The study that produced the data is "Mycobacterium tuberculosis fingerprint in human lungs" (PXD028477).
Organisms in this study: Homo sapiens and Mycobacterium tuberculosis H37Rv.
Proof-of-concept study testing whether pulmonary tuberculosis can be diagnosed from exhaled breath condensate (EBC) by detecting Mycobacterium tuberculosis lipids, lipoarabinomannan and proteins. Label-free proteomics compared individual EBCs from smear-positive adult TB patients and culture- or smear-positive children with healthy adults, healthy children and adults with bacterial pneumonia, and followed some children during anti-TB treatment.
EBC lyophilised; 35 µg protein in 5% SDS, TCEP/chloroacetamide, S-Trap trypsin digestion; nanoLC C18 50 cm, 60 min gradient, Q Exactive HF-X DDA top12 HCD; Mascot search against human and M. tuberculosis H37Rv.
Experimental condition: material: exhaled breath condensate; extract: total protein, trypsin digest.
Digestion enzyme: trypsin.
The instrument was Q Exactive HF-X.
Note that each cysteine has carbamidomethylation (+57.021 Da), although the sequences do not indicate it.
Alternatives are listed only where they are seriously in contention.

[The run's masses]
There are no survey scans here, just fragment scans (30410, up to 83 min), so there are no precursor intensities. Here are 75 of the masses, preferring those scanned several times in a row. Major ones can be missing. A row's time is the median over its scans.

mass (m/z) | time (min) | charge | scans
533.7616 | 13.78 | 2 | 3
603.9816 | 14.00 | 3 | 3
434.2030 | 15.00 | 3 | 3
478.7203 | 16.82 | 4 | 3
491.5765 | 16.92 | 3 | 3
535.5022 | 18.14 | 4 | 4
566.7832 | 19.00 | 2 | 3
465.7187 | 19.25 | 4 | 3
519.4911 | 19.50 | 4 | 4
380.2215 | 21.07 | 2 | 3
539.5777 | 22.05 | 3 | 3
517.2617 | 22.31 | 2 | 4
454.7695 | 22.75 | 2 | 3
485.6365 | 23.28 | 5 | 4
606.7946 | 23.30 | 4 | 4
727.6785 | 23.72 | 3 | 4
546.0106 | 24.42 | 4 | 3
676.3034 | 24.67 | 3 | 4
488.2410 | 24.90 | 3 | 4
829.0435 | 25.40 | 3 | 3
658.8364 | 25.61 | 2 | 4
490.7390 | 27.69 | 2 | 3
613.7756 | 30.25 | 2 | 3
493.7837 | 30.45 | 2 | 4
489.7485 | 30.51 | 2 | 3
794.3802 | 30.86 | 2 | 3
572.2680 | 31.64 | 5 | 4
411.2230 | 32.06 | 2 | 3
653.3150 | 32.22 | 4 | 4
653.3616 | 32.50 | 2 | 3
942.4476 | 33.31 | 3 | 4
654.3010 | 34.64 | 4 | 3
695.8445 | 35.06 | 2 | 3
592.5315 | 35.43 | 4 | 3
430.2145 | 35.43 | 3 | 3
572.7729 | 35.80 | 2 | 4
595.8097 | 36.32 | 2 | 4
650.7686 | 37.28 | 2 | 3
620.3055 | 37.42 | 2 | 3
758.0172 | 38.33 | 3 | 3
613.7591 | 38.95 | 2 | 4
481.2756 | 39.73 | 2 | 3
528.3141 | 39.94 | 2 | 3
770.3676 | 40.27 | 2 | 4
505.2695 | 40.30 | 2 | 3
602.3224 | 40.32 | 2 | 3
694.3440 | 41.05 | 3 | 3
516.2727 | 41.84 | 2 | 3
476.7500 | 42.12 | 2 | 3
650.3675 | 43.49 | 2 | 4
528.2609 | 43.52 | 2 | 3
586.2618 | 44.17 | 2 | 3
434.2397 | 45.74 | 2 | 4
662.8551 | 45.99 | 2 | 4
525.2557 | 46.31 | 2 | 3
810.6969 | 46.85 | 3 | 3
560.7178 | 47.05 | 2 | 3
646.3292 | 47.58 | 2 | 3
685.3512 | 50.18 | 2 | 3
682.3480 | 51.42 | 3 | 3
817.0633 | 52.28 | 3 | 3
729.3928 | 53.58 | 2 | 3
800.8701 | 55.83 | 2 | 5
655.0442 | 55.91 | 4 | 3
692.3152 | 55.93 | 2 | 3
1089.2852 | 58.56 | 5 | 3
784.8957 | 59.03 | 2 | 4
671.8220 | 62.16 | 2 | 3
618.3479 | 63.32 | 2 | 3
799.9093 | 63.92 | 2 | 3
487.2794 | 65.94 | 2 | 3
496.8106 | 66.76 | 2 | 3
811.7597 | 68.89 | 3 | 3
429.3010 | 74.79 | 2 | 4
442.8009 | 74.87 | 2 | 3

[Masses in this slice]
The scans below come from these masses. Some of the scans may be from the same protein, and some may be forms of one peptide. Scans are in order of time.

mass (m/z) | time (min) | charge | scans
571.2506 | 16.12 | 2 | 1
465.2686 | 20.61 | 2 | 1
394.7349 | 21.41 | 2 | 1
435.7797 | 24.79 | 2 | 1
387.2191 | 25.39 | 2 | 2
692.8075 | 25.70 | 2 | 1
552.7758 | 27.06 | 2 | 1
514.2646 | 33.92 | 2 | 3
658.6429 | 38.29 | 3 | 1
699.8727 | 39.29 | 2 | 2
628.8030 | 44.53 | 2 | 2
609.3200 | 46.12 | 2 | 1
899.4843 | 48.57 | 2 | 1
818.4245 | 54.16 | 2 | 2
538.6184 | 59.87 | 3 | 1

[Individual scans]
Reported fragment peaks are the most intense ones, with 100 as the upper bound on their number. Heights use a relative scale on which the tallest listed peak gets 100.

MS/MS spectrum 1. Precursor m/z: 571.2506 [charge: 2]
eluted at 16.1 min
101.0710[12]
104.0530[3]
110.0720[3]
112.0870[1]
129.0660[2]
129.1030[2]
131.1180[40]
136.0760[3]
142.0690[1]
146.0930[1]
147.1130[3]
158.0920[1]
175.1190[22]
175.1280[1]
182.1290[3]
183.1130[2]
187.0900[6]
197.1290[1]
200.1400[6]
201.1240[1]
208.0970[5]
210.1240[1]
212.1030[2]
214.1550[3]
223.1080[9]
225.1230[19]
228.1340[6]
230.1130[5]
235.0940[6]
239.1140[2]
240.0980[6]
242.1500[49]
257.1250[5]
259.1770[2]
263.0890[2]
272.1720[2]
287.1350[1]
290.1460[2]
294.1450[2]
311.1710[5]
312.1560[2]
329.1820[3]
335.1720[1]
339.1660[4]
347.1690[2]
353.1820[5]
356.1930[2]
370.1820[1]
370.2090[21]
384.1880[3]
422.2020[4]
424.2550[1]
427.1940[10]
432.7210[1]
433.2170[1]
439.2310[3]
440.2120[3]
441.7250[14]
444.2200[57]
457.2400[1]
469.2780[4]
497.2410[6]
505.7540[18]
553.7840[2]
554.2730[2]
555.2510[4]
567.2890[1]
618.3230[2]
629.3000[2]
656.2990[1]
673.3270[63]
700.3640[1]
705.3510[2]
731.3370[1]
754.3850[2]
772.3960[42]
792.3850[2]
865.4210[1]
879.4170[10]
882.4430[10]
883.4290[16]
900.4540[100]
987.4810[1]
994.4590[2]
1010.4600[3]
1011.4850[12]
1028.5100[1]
Marked peaks: 175.1190 = y1 +R, 290.1460 = y2 +D, 618.3230 = y5 +TVQ, 705.3510 = y6 +S, 353.1820 = y6 2+, 792.3850 = y7 +S, 879.4170 = y8 +S, 440.2120 = y8 2+, 1010.4600 = y9 +M, 263.0890 = b2 +MM, 158.0920 = y1-NH3, 235.0940 = a2, 101.0710 = immonium Q, 104.0530 = immonium M, 112.0870 = immonium R-NH3
ID: MMSSSTVQDR
Match probability: 75%
Competing matches: anything else (confidence 25%)

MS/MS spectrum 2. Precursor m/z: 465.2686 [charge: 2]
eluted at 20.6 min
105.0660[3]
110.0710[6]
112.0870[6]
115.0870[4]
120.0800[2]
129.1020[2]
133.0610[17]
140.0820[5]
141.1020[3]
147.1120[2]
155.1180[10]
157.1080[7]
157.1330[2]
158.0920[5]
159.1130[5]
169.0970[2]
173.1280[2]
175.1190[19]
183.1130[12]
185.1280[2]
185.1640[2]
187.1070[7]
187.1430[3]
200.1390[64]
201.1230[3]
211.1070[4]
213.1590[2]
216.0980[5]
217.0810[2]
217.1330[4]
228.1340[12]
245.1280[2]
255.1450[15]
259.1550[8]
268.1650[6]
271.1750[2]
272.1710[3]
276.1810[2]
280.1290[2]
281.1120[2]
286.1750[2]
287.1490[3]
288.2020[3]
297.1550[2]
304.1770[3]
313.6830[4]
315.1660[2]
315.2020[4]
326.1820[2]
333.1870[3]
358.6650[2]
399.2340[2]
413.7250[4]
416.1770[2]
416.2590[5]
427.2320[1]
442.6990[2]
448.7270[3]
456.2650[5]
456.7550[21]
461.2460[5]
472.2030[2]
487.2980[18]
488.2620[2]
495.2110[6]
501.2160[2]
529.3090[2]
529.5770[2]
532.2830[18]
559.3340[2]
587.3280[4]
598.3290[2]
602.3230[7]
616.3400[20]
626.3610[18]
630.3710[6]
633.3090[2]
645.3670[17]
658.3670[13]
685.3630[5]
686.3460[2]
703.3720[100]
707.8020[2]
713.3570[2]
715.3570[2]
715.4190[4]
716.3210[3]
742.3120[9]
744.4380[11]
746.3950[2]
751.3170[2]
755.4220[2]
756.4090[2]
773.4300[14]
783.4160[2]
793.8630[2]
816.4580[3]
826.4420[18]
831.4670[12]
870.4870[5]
Marked peaks: 175.1190 = y1 +R, 272.1710 = y2 +P, 529.3090 = y5 +SVA, 626.3610 = y6 +P, 313.6830 = y6 2+, 773.4300 = y7 +F, 304.1770 = b2 +RF, 488.2620 = b4 +PS, 587.3280 = b5 +V, 658.3670 = b6 +A, 755.4220 = b7 +P, 157.1080 = y1-H2O, 158.0920 = y1-NH3, 255.1450 = y2-NH3, 326.1820 = y3-NH3, 756.4090 = y7-NH3, 287.1490 = b2-NH3, 276.1810 = a2, 559.3340 = a5, 630.3710 = a6, 456.2650 = parent-H2O 2+, 456.7550 = parent-NH3 2+, 268.1650 = int(VAP), 112.0870 = immonium R-NH3, 120.0800 = immonium F
ID: RFPSVAPR
Match probability: 99%

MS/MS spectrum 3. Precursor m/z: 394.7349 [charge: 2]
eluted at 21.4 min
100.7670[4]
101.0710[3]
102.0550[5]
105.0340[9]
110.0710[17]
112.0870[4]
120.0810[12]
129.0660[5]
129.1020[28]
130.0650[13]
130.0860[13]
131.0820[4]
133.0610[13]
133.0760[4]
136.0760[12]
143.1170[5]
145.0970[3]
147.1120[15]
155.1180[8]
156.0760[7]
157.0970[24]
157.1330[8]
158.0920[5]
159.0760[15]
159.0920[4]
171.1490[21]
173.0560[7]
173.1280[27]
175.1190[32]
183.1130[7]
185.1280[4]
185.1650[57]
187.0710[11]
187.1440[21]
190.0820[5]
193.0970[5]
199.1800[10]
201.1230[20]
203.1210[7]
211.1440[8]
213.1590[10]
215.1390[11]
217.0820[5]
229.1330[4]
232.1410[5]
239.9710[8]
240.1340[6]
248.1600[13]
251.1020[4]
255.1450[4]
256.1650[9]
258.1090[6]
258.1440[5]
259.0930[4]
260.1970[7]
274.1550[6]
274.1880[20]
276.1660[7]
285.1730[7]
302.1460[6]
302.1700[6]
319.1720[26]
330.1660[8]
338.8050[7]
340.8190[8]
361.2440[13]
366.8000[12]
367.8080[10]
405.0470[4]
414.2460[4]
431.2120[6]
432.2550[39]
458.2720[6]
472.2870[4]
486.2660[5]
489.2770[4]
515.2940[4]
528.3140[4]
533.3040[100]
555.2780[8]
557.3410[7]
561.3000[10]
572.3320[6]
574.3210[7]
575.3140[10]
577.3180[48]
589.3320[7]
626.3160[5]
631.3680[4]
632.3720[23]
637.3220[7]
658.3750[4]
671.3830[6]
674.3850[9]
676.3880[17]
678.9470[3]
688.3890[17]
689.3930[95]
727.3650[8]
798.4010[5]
Marked peaks: 175.1190 = y1 +R, 232.1410 = y2 +G, 319.1720 = y3 +S, 432.2550 = y4 +L, 533.3040 = y5 +T, 632.3720 = y6 +V, 689.3930 = y7 +G, 157.0970 = b2 +VG, 256.1650 = b3 +V, 158.0920 = y1-NH3, 302.1460 = y3-NH3, 414.2460 = y4-H2O, 515.2940 = y5-H2O, 671.3830 = y7-H2O, 129.1020 = a2, 240.1340 = int(GVT-H2O), 258.1440 = int(GVT), 302.1700 = int(TLS), 112.0870 = immonium R-NH3
ID: VGVTLSGR
Match probability: 99%
Likely co-fragmented peptide: VVDAATAWHGR/3 at m/z 394.87, with 555.2780 = y4, 626.3160 = y5, 727.3650 = y6, 798.4010 = y7

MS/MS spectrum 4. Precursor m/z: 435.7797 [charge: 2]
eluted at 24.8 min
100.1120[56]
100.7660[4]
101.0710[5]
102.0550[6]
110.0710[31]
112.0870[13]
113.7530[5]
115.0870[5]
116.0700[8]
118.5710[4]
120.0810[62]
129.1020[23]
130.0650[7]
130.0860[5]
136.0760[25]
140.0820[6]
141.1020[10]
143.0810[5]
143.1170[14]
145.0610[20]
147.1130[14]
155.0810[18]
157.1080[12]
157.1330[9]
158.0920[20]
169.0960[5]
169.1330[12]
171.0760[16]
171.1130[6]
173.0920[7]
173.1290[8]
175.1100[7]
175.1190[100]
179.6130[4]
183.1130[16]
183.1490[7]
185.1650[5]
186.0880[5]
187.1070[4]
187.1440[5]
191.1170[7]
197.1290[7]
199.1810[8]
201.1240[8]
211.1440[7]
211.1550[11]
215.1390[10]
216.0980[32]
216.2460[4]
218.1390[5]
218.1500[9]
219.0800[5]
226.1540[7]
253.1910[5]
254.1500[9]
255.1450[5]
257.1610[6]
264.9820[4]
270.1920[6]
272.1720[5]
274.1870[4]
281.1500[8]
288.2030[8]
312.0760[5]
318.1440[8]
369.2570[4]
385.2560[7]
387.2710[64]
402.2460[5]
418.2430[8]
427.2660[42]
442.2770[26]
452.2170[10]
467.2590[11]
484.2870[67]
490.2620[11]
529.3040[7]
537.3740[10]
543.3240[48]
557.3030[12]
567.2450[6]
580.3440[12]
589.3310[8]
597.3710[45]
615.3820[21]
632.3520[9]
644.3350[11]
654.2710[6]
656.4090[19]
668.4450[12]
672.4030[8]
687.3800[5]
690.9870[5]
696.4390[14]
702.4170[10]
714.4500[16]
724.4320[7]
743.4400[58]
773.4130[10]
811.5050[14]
Marked peaks: 175.1190 = y1 +R, 274.1870 = y2 +V, 387.2710 = y3 +L, 615.3820 = y5 +ID, 714.4500 = y6 +V, 369.2570 = b3 +RVI, 484.2870 = b4 +D, 597.3710 = b5 +L, 696.4390 = b6 +V, 157.1080 = y1-H2O, 158.0920 = y1-NH3, 257.1610 = y2-NH3, 467.2590 = b4-NH3, 580.3440 = b5-NH3, 668.4450 = a6, 427.2660 = parent-NH3 2+, 112.0870 = immonium R-NH3
ID: RVIDLVR
Match probability: 99%

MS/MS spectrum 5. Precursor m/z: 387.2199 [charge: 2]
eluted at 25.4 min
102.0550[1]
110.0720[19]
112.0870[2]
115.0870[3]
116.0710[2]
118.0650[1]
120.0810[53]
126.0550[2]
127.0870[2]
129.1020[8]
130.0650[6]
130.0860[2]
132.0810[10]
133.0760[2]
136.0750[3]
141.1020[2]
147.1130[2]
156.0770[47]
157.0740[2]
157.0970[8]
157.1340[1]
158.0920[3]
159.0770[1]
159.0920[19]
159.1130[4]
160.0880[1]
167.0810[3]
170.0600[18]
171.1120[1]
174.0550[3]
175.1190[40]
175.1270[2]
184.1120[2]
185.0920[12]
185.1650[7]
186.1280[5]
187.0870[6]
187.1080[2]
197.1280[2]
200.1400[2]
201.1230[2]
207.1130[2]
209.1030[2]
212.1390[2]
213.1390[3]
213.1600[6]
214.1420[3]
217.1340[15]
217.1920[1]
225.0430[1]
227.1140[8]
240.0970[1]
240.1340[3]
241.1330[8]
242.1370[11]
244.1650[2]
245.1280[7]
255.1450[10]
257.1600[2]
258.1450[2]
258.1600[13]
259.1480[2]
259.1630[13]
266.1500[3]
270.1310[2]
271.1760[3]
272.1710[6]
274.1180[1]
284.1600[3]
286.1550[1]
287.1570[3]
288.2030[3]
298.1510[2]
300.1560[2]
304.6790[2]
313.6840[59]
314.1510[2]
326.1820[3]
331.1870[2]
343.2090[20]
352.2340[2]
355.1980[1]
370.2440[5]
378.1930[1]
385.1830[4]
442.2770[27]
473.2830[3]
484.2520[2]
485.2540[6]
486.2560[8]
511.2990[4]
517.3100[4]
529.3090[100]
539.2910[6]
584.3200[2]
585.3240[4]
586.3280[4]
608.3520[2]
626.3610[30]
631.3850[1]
Compared with scan 2, the neutral mass is about 156.10 Da lighter. The peaks in common include that scan's y1, y2, y5, y6 and y6 2+.
Marked peaks: 175.1190 = y1 +R, 272.1710 = y2 +P, 343.2090 = y3 +A, 442.2770 = y4 +V, 529.3090 = y5 +S, 626.3610 = y6 +P, 313.6840 = y6 2+, 245.1280 = b2 +FP, 158.0920 = y1-NH3, 255.1450 = y2-NH3, 326.1820 = y3-NH3, 511.2990 = y5-H2O, 608.3520 = y6-H2O, 304.6790 = y6-H2O 2+, 314.1510 = b3-H2O, 484.2520 = b5-H2O, 217.1340 = a2, 157.0970 = int(PS-CO), 159.1130 = int(SV-CO), 167.0810 = int(PS-H2O), 171.1120 = int(VA), 185.0920 = int(PS), 187.1080 = int(SV), 240.1340 = int(SVA-H2O), 258.1450 = int(SVA), 266.1500 = int(PSV-H2O), 284.1600 = int(PSV), 355.1980 = int(PSVA), 112.0870 = immonium R-NH3, 120.0810 = immonium F
ID: FPSVAPR
Match probability: 99%

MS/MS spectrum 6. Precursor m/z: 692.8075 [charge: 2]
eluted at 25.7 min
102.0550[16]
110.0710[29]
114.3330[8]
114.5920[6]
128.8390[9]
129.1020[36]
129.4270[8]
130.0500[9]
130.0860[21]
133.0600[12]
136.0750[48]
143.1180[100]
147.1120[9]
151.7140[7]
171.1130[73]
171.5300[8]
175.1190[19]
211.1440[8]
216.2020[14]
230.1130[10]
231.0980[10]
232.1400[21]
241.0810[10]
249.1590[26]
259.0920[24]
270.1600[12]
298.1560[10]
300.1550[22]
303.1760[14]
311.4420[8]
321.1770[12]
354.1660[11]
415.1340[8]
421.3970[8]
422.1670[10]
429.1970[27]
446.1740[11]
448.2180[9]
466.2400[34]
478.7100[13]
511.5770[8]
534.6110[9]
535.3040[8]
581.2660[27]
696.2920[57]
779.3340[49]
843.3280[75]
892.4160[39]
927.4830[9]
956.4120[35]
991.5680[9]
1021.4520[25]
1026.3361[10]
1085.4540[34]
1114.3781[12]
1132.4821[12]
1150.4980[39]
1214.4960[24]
Marked peaks: 175.1190 = y1 +R, 232.1400 = y2 +G, 303.1760 = y3 +A, 466.2400 = y4 +Y, 581.2660 = y5 +D, 696.2920 = y6 +D, 843.3280 = y7 +M[Oxidation], 422.1670 = y7 2+, 956.4120 = y8 +I, 478.7100 = y8 2+, 1085.4540 = y9 +E, 1214.4960 = y10 +E, 171.1130 = b2 +AV, 300.1550 = b3 +E, 429.1970 = b4 +E, 779.3340 = y7-CH4SO, 892.4160 = y8-CH4SO, 1021.4520 = y9-CH4SO, 1150.4980 = y10-CH4SO, 143.1180 = a2, 231.0980 = int(EE-CO), 241.0810 = int(EE-H2O), 259.0920 = int(EE), 102.0550 = immonium E, 136.0750 = immonium Y
ID: AVEEIM[Oxidation]DDYAGR
Match probability: 99%

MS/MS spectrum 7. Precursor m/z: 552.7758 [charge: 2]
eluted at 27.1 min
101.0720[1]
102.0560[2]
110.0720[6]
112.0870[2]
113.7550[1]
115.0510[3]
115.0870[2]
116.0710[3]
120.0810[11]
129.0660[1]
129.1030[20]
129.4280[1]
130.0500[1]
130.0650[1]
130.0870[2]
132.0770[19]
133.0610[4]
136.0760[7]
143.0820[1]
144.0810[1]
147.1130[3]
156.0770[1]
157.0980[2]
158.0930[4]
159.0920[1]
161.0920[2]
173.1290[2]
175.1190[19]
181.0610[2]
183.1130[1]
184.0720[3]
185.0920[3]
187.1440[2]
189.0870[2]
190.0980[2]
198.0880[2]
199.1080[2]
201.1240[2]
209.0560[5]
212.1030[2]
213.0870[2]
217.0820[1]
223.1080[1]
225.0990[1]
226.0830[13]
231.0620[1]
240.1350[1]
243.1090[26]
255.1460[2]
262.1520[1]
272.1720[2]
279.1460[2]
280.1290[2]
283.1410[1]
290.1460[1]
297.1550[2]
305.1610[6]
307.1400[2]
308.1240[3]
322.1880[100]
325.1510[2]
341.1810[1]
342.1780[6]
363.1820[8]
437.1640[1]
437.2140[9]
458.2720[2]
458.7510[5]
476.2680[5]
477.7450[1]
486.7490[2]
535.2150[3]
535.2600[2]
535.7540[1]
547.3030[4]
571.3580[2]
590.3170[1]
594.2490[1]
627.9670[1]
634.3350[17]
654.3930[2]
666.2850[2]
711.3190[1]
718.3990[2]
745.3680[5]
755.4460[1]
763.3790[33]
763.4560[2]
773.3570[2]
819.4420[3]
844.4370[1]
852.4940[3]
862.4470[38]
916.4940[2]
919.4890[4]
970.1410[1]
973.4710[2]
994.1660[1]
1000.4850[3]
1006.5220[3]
Marked peaks: 175.1190 = y1 +R, 363.1820 = y3 +GM, 476.2680 = y4 +I, 547.3030 = y5 +A, 634.3350 = y6 +S, 763.3790 = y7 +E, 862.4470 = y8 +V, 243.1090 = b2 +NQ, 342.1780 = b3 +V, 158.0930 = y1-NH3, 745.3680 = y7-H2O, 844.4370 = y8-H2O, 973.4710 = y9-NH3, 486.7490 = y9-H2O 2+, 225.0990 = b2-H2O, 226.0830 = b2-NH3, 325.1510 = b3-NH3, 101.0720 = immonium Q, 102.0560 = immonium E, 112.0870 = immonium R-NH3
ID: NQVESAIGMR
Match probability: 99%

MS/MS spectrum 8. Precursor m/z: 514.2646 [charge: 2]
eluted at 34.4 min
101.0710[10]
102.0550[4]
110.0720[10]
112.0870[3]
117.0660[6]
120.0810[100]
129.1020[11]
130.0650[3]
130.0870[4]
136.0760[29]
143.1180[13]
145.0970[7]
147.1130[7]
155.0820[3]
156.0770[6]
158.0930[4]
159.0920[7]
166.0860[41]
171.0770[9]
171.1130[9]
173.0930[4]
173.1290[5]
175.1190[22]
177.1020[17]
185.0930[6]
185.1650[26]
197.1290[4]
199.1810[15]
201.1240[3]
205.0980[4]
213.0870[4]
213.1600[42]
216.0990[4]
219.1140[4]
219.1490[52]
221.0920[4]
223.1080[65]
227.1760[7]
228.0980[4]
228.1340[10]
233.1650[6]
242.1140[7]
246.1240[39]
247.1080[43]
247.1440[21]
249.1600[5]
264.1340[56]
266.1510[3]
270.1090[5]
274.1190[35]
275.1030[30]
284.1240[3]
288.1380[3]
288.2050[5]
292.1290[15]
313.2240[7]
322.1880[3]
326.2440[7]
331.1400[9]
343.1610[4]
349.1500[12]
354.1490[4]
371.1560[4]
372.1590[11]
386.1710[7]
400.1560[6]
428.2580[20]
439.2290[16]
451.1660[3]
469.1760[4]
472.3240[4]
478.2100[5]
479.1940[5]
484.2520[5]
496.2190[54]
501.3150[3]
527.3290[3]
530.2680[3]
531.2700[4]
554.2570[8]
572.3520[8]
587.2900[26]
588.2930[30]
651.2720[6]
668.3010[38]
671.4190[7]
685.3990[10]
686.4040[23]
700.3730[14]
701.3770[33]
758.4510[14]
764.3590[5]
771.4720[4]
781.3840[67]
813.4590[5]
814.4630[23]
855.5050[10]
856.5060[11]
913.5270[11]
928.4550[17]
Marked peaks: 175.1190 = y1 +R, 439.2290 = y3 +YT, 554.2570 = y4 +D, 668.3010 = y5 +N, 781.3840 = y6 +L, 928.4550 = y7 +F, 247.1440 = b2 +VF, 158.0930 = y1-NH3, 651.2720 = y5-NH3, 764.3590 = y6-NH3, 219.1490 = a2, 343.1610 = int(LND), 112.0870 = immonium R-NH3, 120.0810 = immonium F, 136.0760 = immonium Y
ID: VFLNDYTR
Match probability: 99%

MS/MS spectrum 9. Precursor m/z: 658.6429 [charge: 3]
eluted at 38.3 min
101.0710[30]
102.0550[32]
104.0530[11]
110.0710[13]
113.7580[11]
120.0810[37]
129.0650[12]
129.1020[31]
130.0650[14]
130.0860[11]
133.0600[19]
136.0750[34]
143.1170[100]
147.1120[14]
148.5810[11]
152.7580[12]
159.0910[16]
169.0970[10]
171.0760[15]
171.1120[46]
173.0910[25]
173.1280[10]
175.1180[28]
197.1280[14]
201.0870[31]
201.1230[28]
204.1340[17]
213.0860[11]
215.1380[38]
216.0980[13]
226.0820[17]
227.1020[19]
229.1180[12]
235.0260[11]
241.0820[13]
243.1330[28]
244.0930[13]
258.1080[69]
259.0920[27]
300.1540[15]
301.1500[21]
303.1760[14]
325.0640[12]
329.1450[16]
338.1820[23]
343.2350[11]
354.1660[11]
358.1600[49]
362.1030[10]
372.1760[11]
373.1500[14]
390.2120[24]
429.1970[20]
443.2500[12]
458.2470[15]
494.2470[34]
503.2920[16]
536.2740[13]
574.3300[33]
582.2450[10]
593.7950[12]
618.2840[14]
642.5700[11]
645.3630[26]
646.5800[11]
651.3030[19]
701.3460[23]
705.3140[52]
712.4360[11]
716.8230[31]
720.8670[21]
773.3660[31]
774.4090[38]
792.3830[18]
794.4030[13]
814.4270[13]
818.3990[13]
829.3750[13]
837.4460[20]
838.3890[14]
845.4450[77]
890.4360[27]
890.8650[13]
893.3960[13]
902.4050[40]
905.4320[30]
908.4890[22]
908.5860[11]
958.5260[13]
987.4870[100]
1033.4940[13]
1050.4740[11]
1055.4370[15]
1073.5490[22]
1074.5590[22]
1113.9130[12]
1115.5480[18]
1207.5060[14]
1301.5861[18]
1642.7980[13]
Against scan 6, the neutral mass is about 589.31 Da heavier. Shared peaks include scan 6's b2, b3 and b4. Shifted by that mass, divided by the ion's charge: scan 6's y7 2+ to 716.8230 (y12 2+ here), y8 2+ to 773.3660 (y13 2+ here).
Marked peaks: 147.1120 = y1 +K, 204.1340 = y2 +G, 390.2120 = y3 +W, 837.4460 = y7, 908.4890 = y8 +A, 536.2740 = y9 2+ +Y, 593.7950 = y10 2+ +D, 1301.5861 = y11 +D, 651.3030 = y11 2+, 716.8230 = y12 2+ +M, 773.3660 = y13 2+ +I, 902.4050 = y15 2+ +EE, 171.1120 = b2 +AV, 300.1540 = b3 +E, 429.1970 = b4 +E, 129.1020 = y1-H2O, 130.0860 = y1-NH3, 829.3750 = y14-NH3 2+, 893.3960 = y15-H2O 2+, 143.1170 = a2, 354.1660 = int(EEI-H2O), 358.1600 = int(VEE), 362.1030 = int(MDD), 372.1760 = int(EEI), 102.0550 = immonium E, 104.0530 = immonium M, 110.0710 = immonium H, 136.0750 = immonium Y, 159.0910 = immonium W
ID: AVEEIMDDYAGRPHWGK
Match probability: 99%

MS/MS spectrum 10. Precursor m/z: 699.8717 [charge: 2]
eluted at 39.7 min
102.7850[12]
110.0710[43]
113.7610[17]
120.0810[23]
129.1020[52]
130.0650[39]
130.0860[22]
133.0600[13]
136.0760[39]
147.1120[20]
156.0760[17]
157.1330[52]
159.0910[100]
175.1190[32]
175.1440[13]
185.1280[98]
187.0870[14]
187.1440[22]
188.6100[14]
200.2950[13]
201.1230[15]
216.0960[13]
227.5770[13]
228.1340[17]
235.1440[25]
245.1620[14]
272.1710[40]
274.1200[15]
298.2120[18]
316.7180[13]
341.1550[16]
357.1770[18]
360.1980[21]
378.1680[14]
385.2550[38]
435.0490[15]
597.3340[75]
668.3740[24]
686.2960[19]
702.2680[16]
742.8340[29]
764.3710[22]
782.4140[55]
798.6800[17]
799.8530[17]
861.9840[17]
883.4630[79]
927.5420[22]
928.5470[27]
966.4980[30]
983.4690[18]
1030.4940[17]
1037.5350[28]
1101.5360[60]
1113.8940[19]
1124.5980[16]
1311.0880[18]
Marked peaks: 175.1190 = y1 +R, 272.1710 = y2 +P, 385.2550 = y3 +I, 597.3340 = y5 +PD, 668.3740 = y6 +A, 782.4140 = y7 +N, 883.4630 = y8 +T, 1030.4940 = y9 +M[Oxidation], 1101.5360 = y10 +A, 185.1280 = b2 +AL, 298.2120 = b3 +I, 966.4980 = y9-CH4SO, 1037.5350 = y10-CH4SO, 157.1330 = a2
ID: ALIAM[Oxidation]TNAPDIPR
Match probability: 99%

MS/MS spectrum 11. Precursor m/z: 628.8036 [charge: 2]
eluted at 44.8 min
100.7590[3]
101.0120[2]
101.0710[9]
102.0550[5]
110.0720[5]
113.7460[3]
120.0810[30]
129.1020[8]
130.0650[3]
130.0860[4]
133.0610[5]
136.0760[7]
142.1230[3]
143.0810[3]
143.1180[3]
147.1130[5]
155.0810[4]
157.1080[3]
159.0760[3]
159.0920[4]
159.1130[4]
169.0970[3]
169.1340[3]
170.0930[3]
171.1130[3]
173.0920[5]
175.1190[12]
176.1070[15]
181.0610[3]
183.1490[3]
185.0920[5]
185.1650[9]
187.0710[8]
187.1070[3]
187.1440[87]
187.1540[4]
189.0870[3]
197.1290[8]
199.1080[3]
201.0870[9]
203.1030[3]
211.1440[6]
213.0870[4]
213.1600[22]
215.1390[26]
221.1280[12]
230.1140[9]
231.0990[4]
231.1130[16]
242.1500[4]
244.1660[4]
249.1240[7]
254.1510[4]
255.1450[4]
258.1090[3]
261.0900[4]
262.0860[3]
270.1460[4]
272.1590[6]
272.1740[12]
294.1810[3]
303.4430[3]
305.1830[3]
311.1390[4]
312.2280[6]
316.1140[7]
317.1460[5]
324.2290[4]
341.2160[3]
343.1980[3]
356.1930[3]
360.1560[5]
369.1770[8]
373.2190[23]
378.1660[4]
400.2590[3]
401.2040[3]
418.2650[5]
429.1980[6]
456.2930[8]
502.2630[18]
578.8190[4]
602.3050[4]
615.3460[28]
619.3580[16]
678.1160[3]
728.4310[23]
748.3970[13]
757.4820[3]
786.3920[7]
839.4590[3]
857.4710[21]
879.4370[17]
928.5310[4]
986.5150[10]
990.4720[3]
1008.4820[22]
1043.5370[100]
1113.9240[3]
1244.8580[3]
Marked peaks: 175.1190 = y1 +R, 272.1740 = y2 +P, 456.2930 = y4 +AI, 619.3580 = y5 +Y, 748.3970 = y6 +E, 879.4370 = y7 +M, 1008.4820 = y8 +E, 249.1240 = b2 +FT, 378.1660 = b3 +E, 157.1080 = y1-H2O, 255.1450 = y2-NH3, 990.4720 = y8-H2O, 231.1130 = b2-H2O, 360.1560 = b3-H2O, 221.1280 = a2, 102.0550 = immonium E, 120.0810 = immonium F, 136.0760 = immonium Y
ID: FTEMEYAIPR
Match probability: 99%
Likely co-fragmented peptide: TLGEELLEPTR/2 at m/z 629.34, with 215.1390 = b2, 272.1590 = b3, 373.2190 = y3, 401.2040 = b4, 502.2630 = y4, 615.3460 = y5, 728.4310 = y6, 857.4710 = y7, 986.5150 = y8, 1043.5370 = y9

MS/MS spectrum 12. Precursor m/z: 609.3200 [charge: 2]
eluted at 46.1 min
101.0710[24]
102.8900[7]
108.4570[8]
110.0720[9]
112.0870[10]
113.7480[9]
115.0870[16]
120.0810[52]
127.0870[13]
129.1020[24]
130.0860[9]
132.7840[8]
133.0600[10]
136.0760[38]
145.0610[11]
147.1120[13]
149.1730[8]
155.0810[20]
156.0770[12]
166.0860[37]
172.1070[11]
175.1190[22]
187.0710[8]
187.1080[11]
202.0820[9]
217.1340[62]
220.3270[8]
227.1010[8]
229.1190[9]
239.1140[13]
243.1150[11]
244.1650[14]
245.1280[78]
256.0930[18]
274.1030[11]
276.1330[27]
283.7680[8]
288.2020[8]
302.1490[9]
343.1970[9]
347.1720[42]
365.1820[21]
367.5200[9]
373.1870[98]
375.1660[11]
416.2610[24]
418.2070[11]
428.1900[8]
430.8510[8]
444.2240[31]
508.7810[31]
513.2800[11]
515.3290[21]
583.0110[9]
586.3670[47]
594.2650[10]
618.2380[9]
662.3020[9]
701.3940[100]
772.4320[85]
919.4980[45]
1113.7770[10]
Marked peaks: 175.1190 = y1 +R, 416.2610 = y4 +AAV, 515.3290 = y5 +V, 586.3670 = y6 +A, 701.3940 = y7 +D, 772.4320 = y8 +A, 919.4980 = y9 +F, 508.7810 = y10 2+ +P, 145.0610 = b2 +SG, 202.0820 = b3 +G, 428.1900 = b5-H2O, 302.1490 = int(GPF), 373.1870 = int(GPFA), 112.0870 = immonium R-NH3, 120.0810 = immonium F
ID: SGGPFADAVAAVR
Match probability: 99%

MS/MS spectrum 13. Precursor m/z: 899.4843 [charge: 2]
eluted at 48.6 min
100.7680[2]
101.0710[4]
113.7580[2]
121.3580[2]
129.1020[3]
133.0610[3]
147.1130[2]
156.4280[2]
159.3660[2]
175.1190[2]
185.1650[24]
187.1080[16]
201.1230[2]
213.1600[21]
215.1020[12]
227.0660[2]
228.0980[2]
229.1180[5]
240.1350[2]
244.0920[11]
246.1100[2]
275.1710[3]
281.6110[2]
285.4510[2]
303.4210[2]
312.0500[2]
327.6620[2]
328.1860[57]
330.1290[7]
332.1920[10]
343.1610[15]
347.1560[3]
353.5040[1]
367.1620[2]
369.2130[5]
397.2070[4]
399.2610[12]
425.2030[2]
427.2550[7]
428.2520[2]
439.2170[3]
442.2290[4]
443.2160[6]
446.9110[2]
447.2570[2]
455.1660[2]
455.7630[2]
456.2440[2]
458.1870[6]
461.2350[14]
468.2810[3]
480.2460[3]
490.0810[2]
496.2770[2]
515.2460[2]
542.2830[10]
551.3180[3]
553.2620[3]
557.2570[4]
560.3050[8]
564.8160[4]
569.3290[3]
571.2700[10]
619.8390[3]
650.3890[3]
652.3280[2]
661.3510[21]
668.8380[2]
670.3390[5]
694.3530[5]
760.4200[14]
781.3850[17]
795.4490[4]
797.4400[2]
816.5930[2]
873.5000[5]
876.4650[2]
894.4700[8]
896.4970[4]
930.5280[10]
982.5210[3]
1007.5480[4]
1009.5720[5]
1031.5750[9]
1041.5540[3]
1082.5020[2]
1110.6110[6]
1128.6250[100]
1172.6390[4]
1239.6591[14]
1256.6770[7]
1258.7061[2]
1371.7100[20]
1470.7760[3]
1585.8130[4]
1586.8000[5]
Marked peaks: 147.1130 = y1 +K, 275.1710 = y3 +GA, 332.1920 = y4 +G, 461.2350 = y5 +E, 560.3050 = y6 +V, 661.3510 = y7 +T, 760.4200 = y8 +V, 873.5000 = y9 +L, 930.5280 = y10 +G, 1031.5750 = y11 +T, 1128.6250 = y12 +P, 564.8160 = y12 2+, 1256.6770 = y13 +Q, 1371.7100 = y14 +D, 1470.7760 = y15 +V, 1585.8130 = y16 +D, 213.1600 = b2 +VL, 328.1860 = b3 +D, 427.2550 = b4 +V, 542.2830 = b5 +D, 670.3390 = b6 +Q, 129.1020 = y1-H2O, 201.1230 = y2-NH3, 428.2520 = y9-H2O 2+, 1110.6110 = y12-H2O, 1239.6591 = y13-NH3, 619.8390 = y13-H2O 2+, 652.3280 = b6-H2O, 185.1650 = a2, 399.2610 = a4, 187.1080 = int(DV-CO), 215.1020 = int(DV), 229.1180 = int(LD), 244.0920 = int(DQ), 330.1290 = int(DVD), 343.1610 = int(VDQ), 369.2130 = int(PTGL), 443.2160 = int(LDVD), 458.1870 = int(DVDQ), 468.2810 = int(PTGLV), 569.3290 = int(PTGLVT), 101.0710 = immonium Q
ID: VLDVDQPTGLVTVEGGAK
Match probability: 99%

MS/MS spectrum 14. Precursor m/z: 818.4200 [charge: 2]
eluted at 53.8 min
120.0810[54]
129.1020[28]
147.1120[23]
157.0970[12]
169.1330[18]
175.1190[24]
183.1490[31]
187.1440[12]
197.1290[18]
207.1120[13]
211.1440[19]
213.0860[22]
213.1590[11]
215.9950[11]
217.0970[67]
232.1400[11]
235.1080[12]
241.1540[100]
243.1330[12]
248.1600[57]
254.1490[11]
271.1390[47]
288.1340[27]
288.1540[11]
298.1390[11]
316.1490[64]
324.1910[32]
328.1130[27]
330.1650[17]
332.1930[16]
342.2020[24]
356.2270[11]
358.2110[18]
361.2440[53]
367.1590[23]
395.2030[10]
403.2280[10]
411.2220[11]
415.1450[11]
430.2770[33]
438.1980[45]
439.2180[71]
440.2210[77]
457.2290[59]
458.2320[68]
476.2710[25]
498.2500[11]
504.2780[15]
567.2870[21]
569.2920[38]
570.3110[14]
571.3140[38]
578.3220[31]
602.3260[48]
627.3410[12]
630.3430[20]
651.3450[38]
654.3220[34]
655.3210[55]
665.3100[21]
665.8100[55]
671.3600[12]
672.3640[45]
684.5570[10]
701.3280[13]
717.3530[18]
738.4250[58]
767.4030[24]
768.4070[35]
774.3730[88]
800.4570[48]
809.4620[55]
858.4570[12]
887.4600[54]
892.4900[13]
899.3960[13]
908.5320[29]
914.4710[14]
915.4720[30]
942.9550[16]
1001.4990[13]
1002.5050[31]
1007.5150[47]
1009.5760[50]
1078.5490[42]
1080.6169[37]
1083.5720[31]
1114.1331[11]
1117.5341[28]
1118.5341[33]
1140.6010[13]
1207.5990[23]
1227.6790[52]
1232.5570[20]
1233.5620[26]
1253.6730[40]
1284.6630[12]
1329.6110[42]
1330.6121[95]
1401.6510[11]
Marked peaks: 147.1120 = y1 +K, 332.1930 = y3 +QG, 403.2280 = y4 +A, 504.2780 = y5 +T, 651.3450 = y6 +F, 892.4900 = y9 +GAI, 1007.5150 = y10 +N[Deamidated], 1078.5490 = y11 +A, 1207.5990 = y12 +E, 316.1490 = b3 +SDL, 129.1020 = y1-H2O, 298.1390 = b3-H2O, 411.2220 = b4-H2O, 288.1540 = a3, 120.0810 = immonium F
ID: SDLLEAN[Deamidated]GAIFTAQGK
Match probability: 90%

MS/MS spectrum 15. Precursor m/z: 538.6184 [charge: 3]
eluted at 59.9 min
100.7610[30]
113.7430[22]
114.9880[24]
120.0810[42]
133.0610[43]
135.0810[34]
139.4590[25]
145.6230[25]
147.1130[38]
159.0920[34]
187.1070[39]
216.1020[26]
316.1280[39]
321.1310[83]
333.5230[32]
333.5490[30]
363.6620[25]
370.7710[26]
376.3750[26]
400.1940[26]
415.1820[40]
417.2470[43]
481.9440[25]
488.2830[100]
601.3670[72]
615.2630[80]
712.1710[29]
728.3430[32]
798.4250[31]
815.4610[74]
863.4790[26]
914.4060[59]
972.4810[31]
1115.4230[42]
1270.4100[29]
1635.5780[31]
Marked peaks: 147.1130 = y1 +K, 417.2470 = y4 +QAA, 488.2830 = y5 +A, 601.3670 = y6 +I, 815.4610 = y8 +DV, 415.1820 = b4, 615.2630 = b6 +AE, 728.3430 = b7 +L, 914.4060 = b9 +AD
ID: PTSEAELADVIAQAAK
Match probability: 99%

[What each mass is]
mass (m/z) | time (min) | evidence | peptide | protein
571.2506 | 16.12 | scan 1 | MMSSSTVQDR (uncertain) | Rv1771, if the peptide is right
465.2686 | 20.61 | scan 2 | RFPSVAPR | Rv1771
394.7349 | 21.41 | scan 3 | VGVTLSGR | pknA
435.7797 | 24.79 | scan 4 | RVIDLVR | Rv1771 (or a close relative)
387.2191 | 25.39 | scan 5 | FPSVAPR | Rv1771
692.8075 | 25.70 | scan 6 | AVEEIM[Oxidation]DDYAGR | Rv1771
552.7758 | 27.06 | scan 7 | NQVESAIGMR | atpB
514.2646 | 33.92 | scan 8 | VFLNDYTR | Rv1771
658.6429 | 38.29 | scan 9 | AVEEIMDDYAGRPHWGK | Rv1771
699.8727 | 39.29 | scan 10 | ALIAM[Oxidation]TNAPDIPR | mdh
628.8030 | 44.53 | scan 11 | FTEMEYAIPR | Rv1771
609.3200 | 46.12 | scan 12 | SGGPFADAVAAVR | pknA
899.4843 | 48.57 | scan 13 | VLDVDQPTGLVTVEGGAK | Rv1771
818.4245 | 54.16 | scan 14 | SDLLEAN[Deamidated]GAIFTAQGK | mdh
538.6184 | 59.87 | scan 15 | PTSEAELADVIAQAAK | Rv1771

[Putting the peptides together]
- Scans 2, 4, 5, 6, 8, 9, 11, 13 and 15: 9 peptides of L-gulono-1,4-lactone dehydrogenase (Rv1771, P9WIT3). These scans cover residues 22-37, 70-87, 259-266, 296-305, 314-320, 369-385 and 416-423 of its 428 residues. 1 of the peptides could also come from a close relative. Scan 1 may belong here too.
- Scans 3 and 12: 2 peptides of Serine/threonine-protein kinase PknA (pknA, P9WI83). These scans cover residues 5-12 and 263-275 of its 431 residues.
- Scans 10 and 14: 2 peptides of Malate dehydrogenase (mdh, P9WK13). These scans cover residues 100-115 and 138-150 of its 329 residues.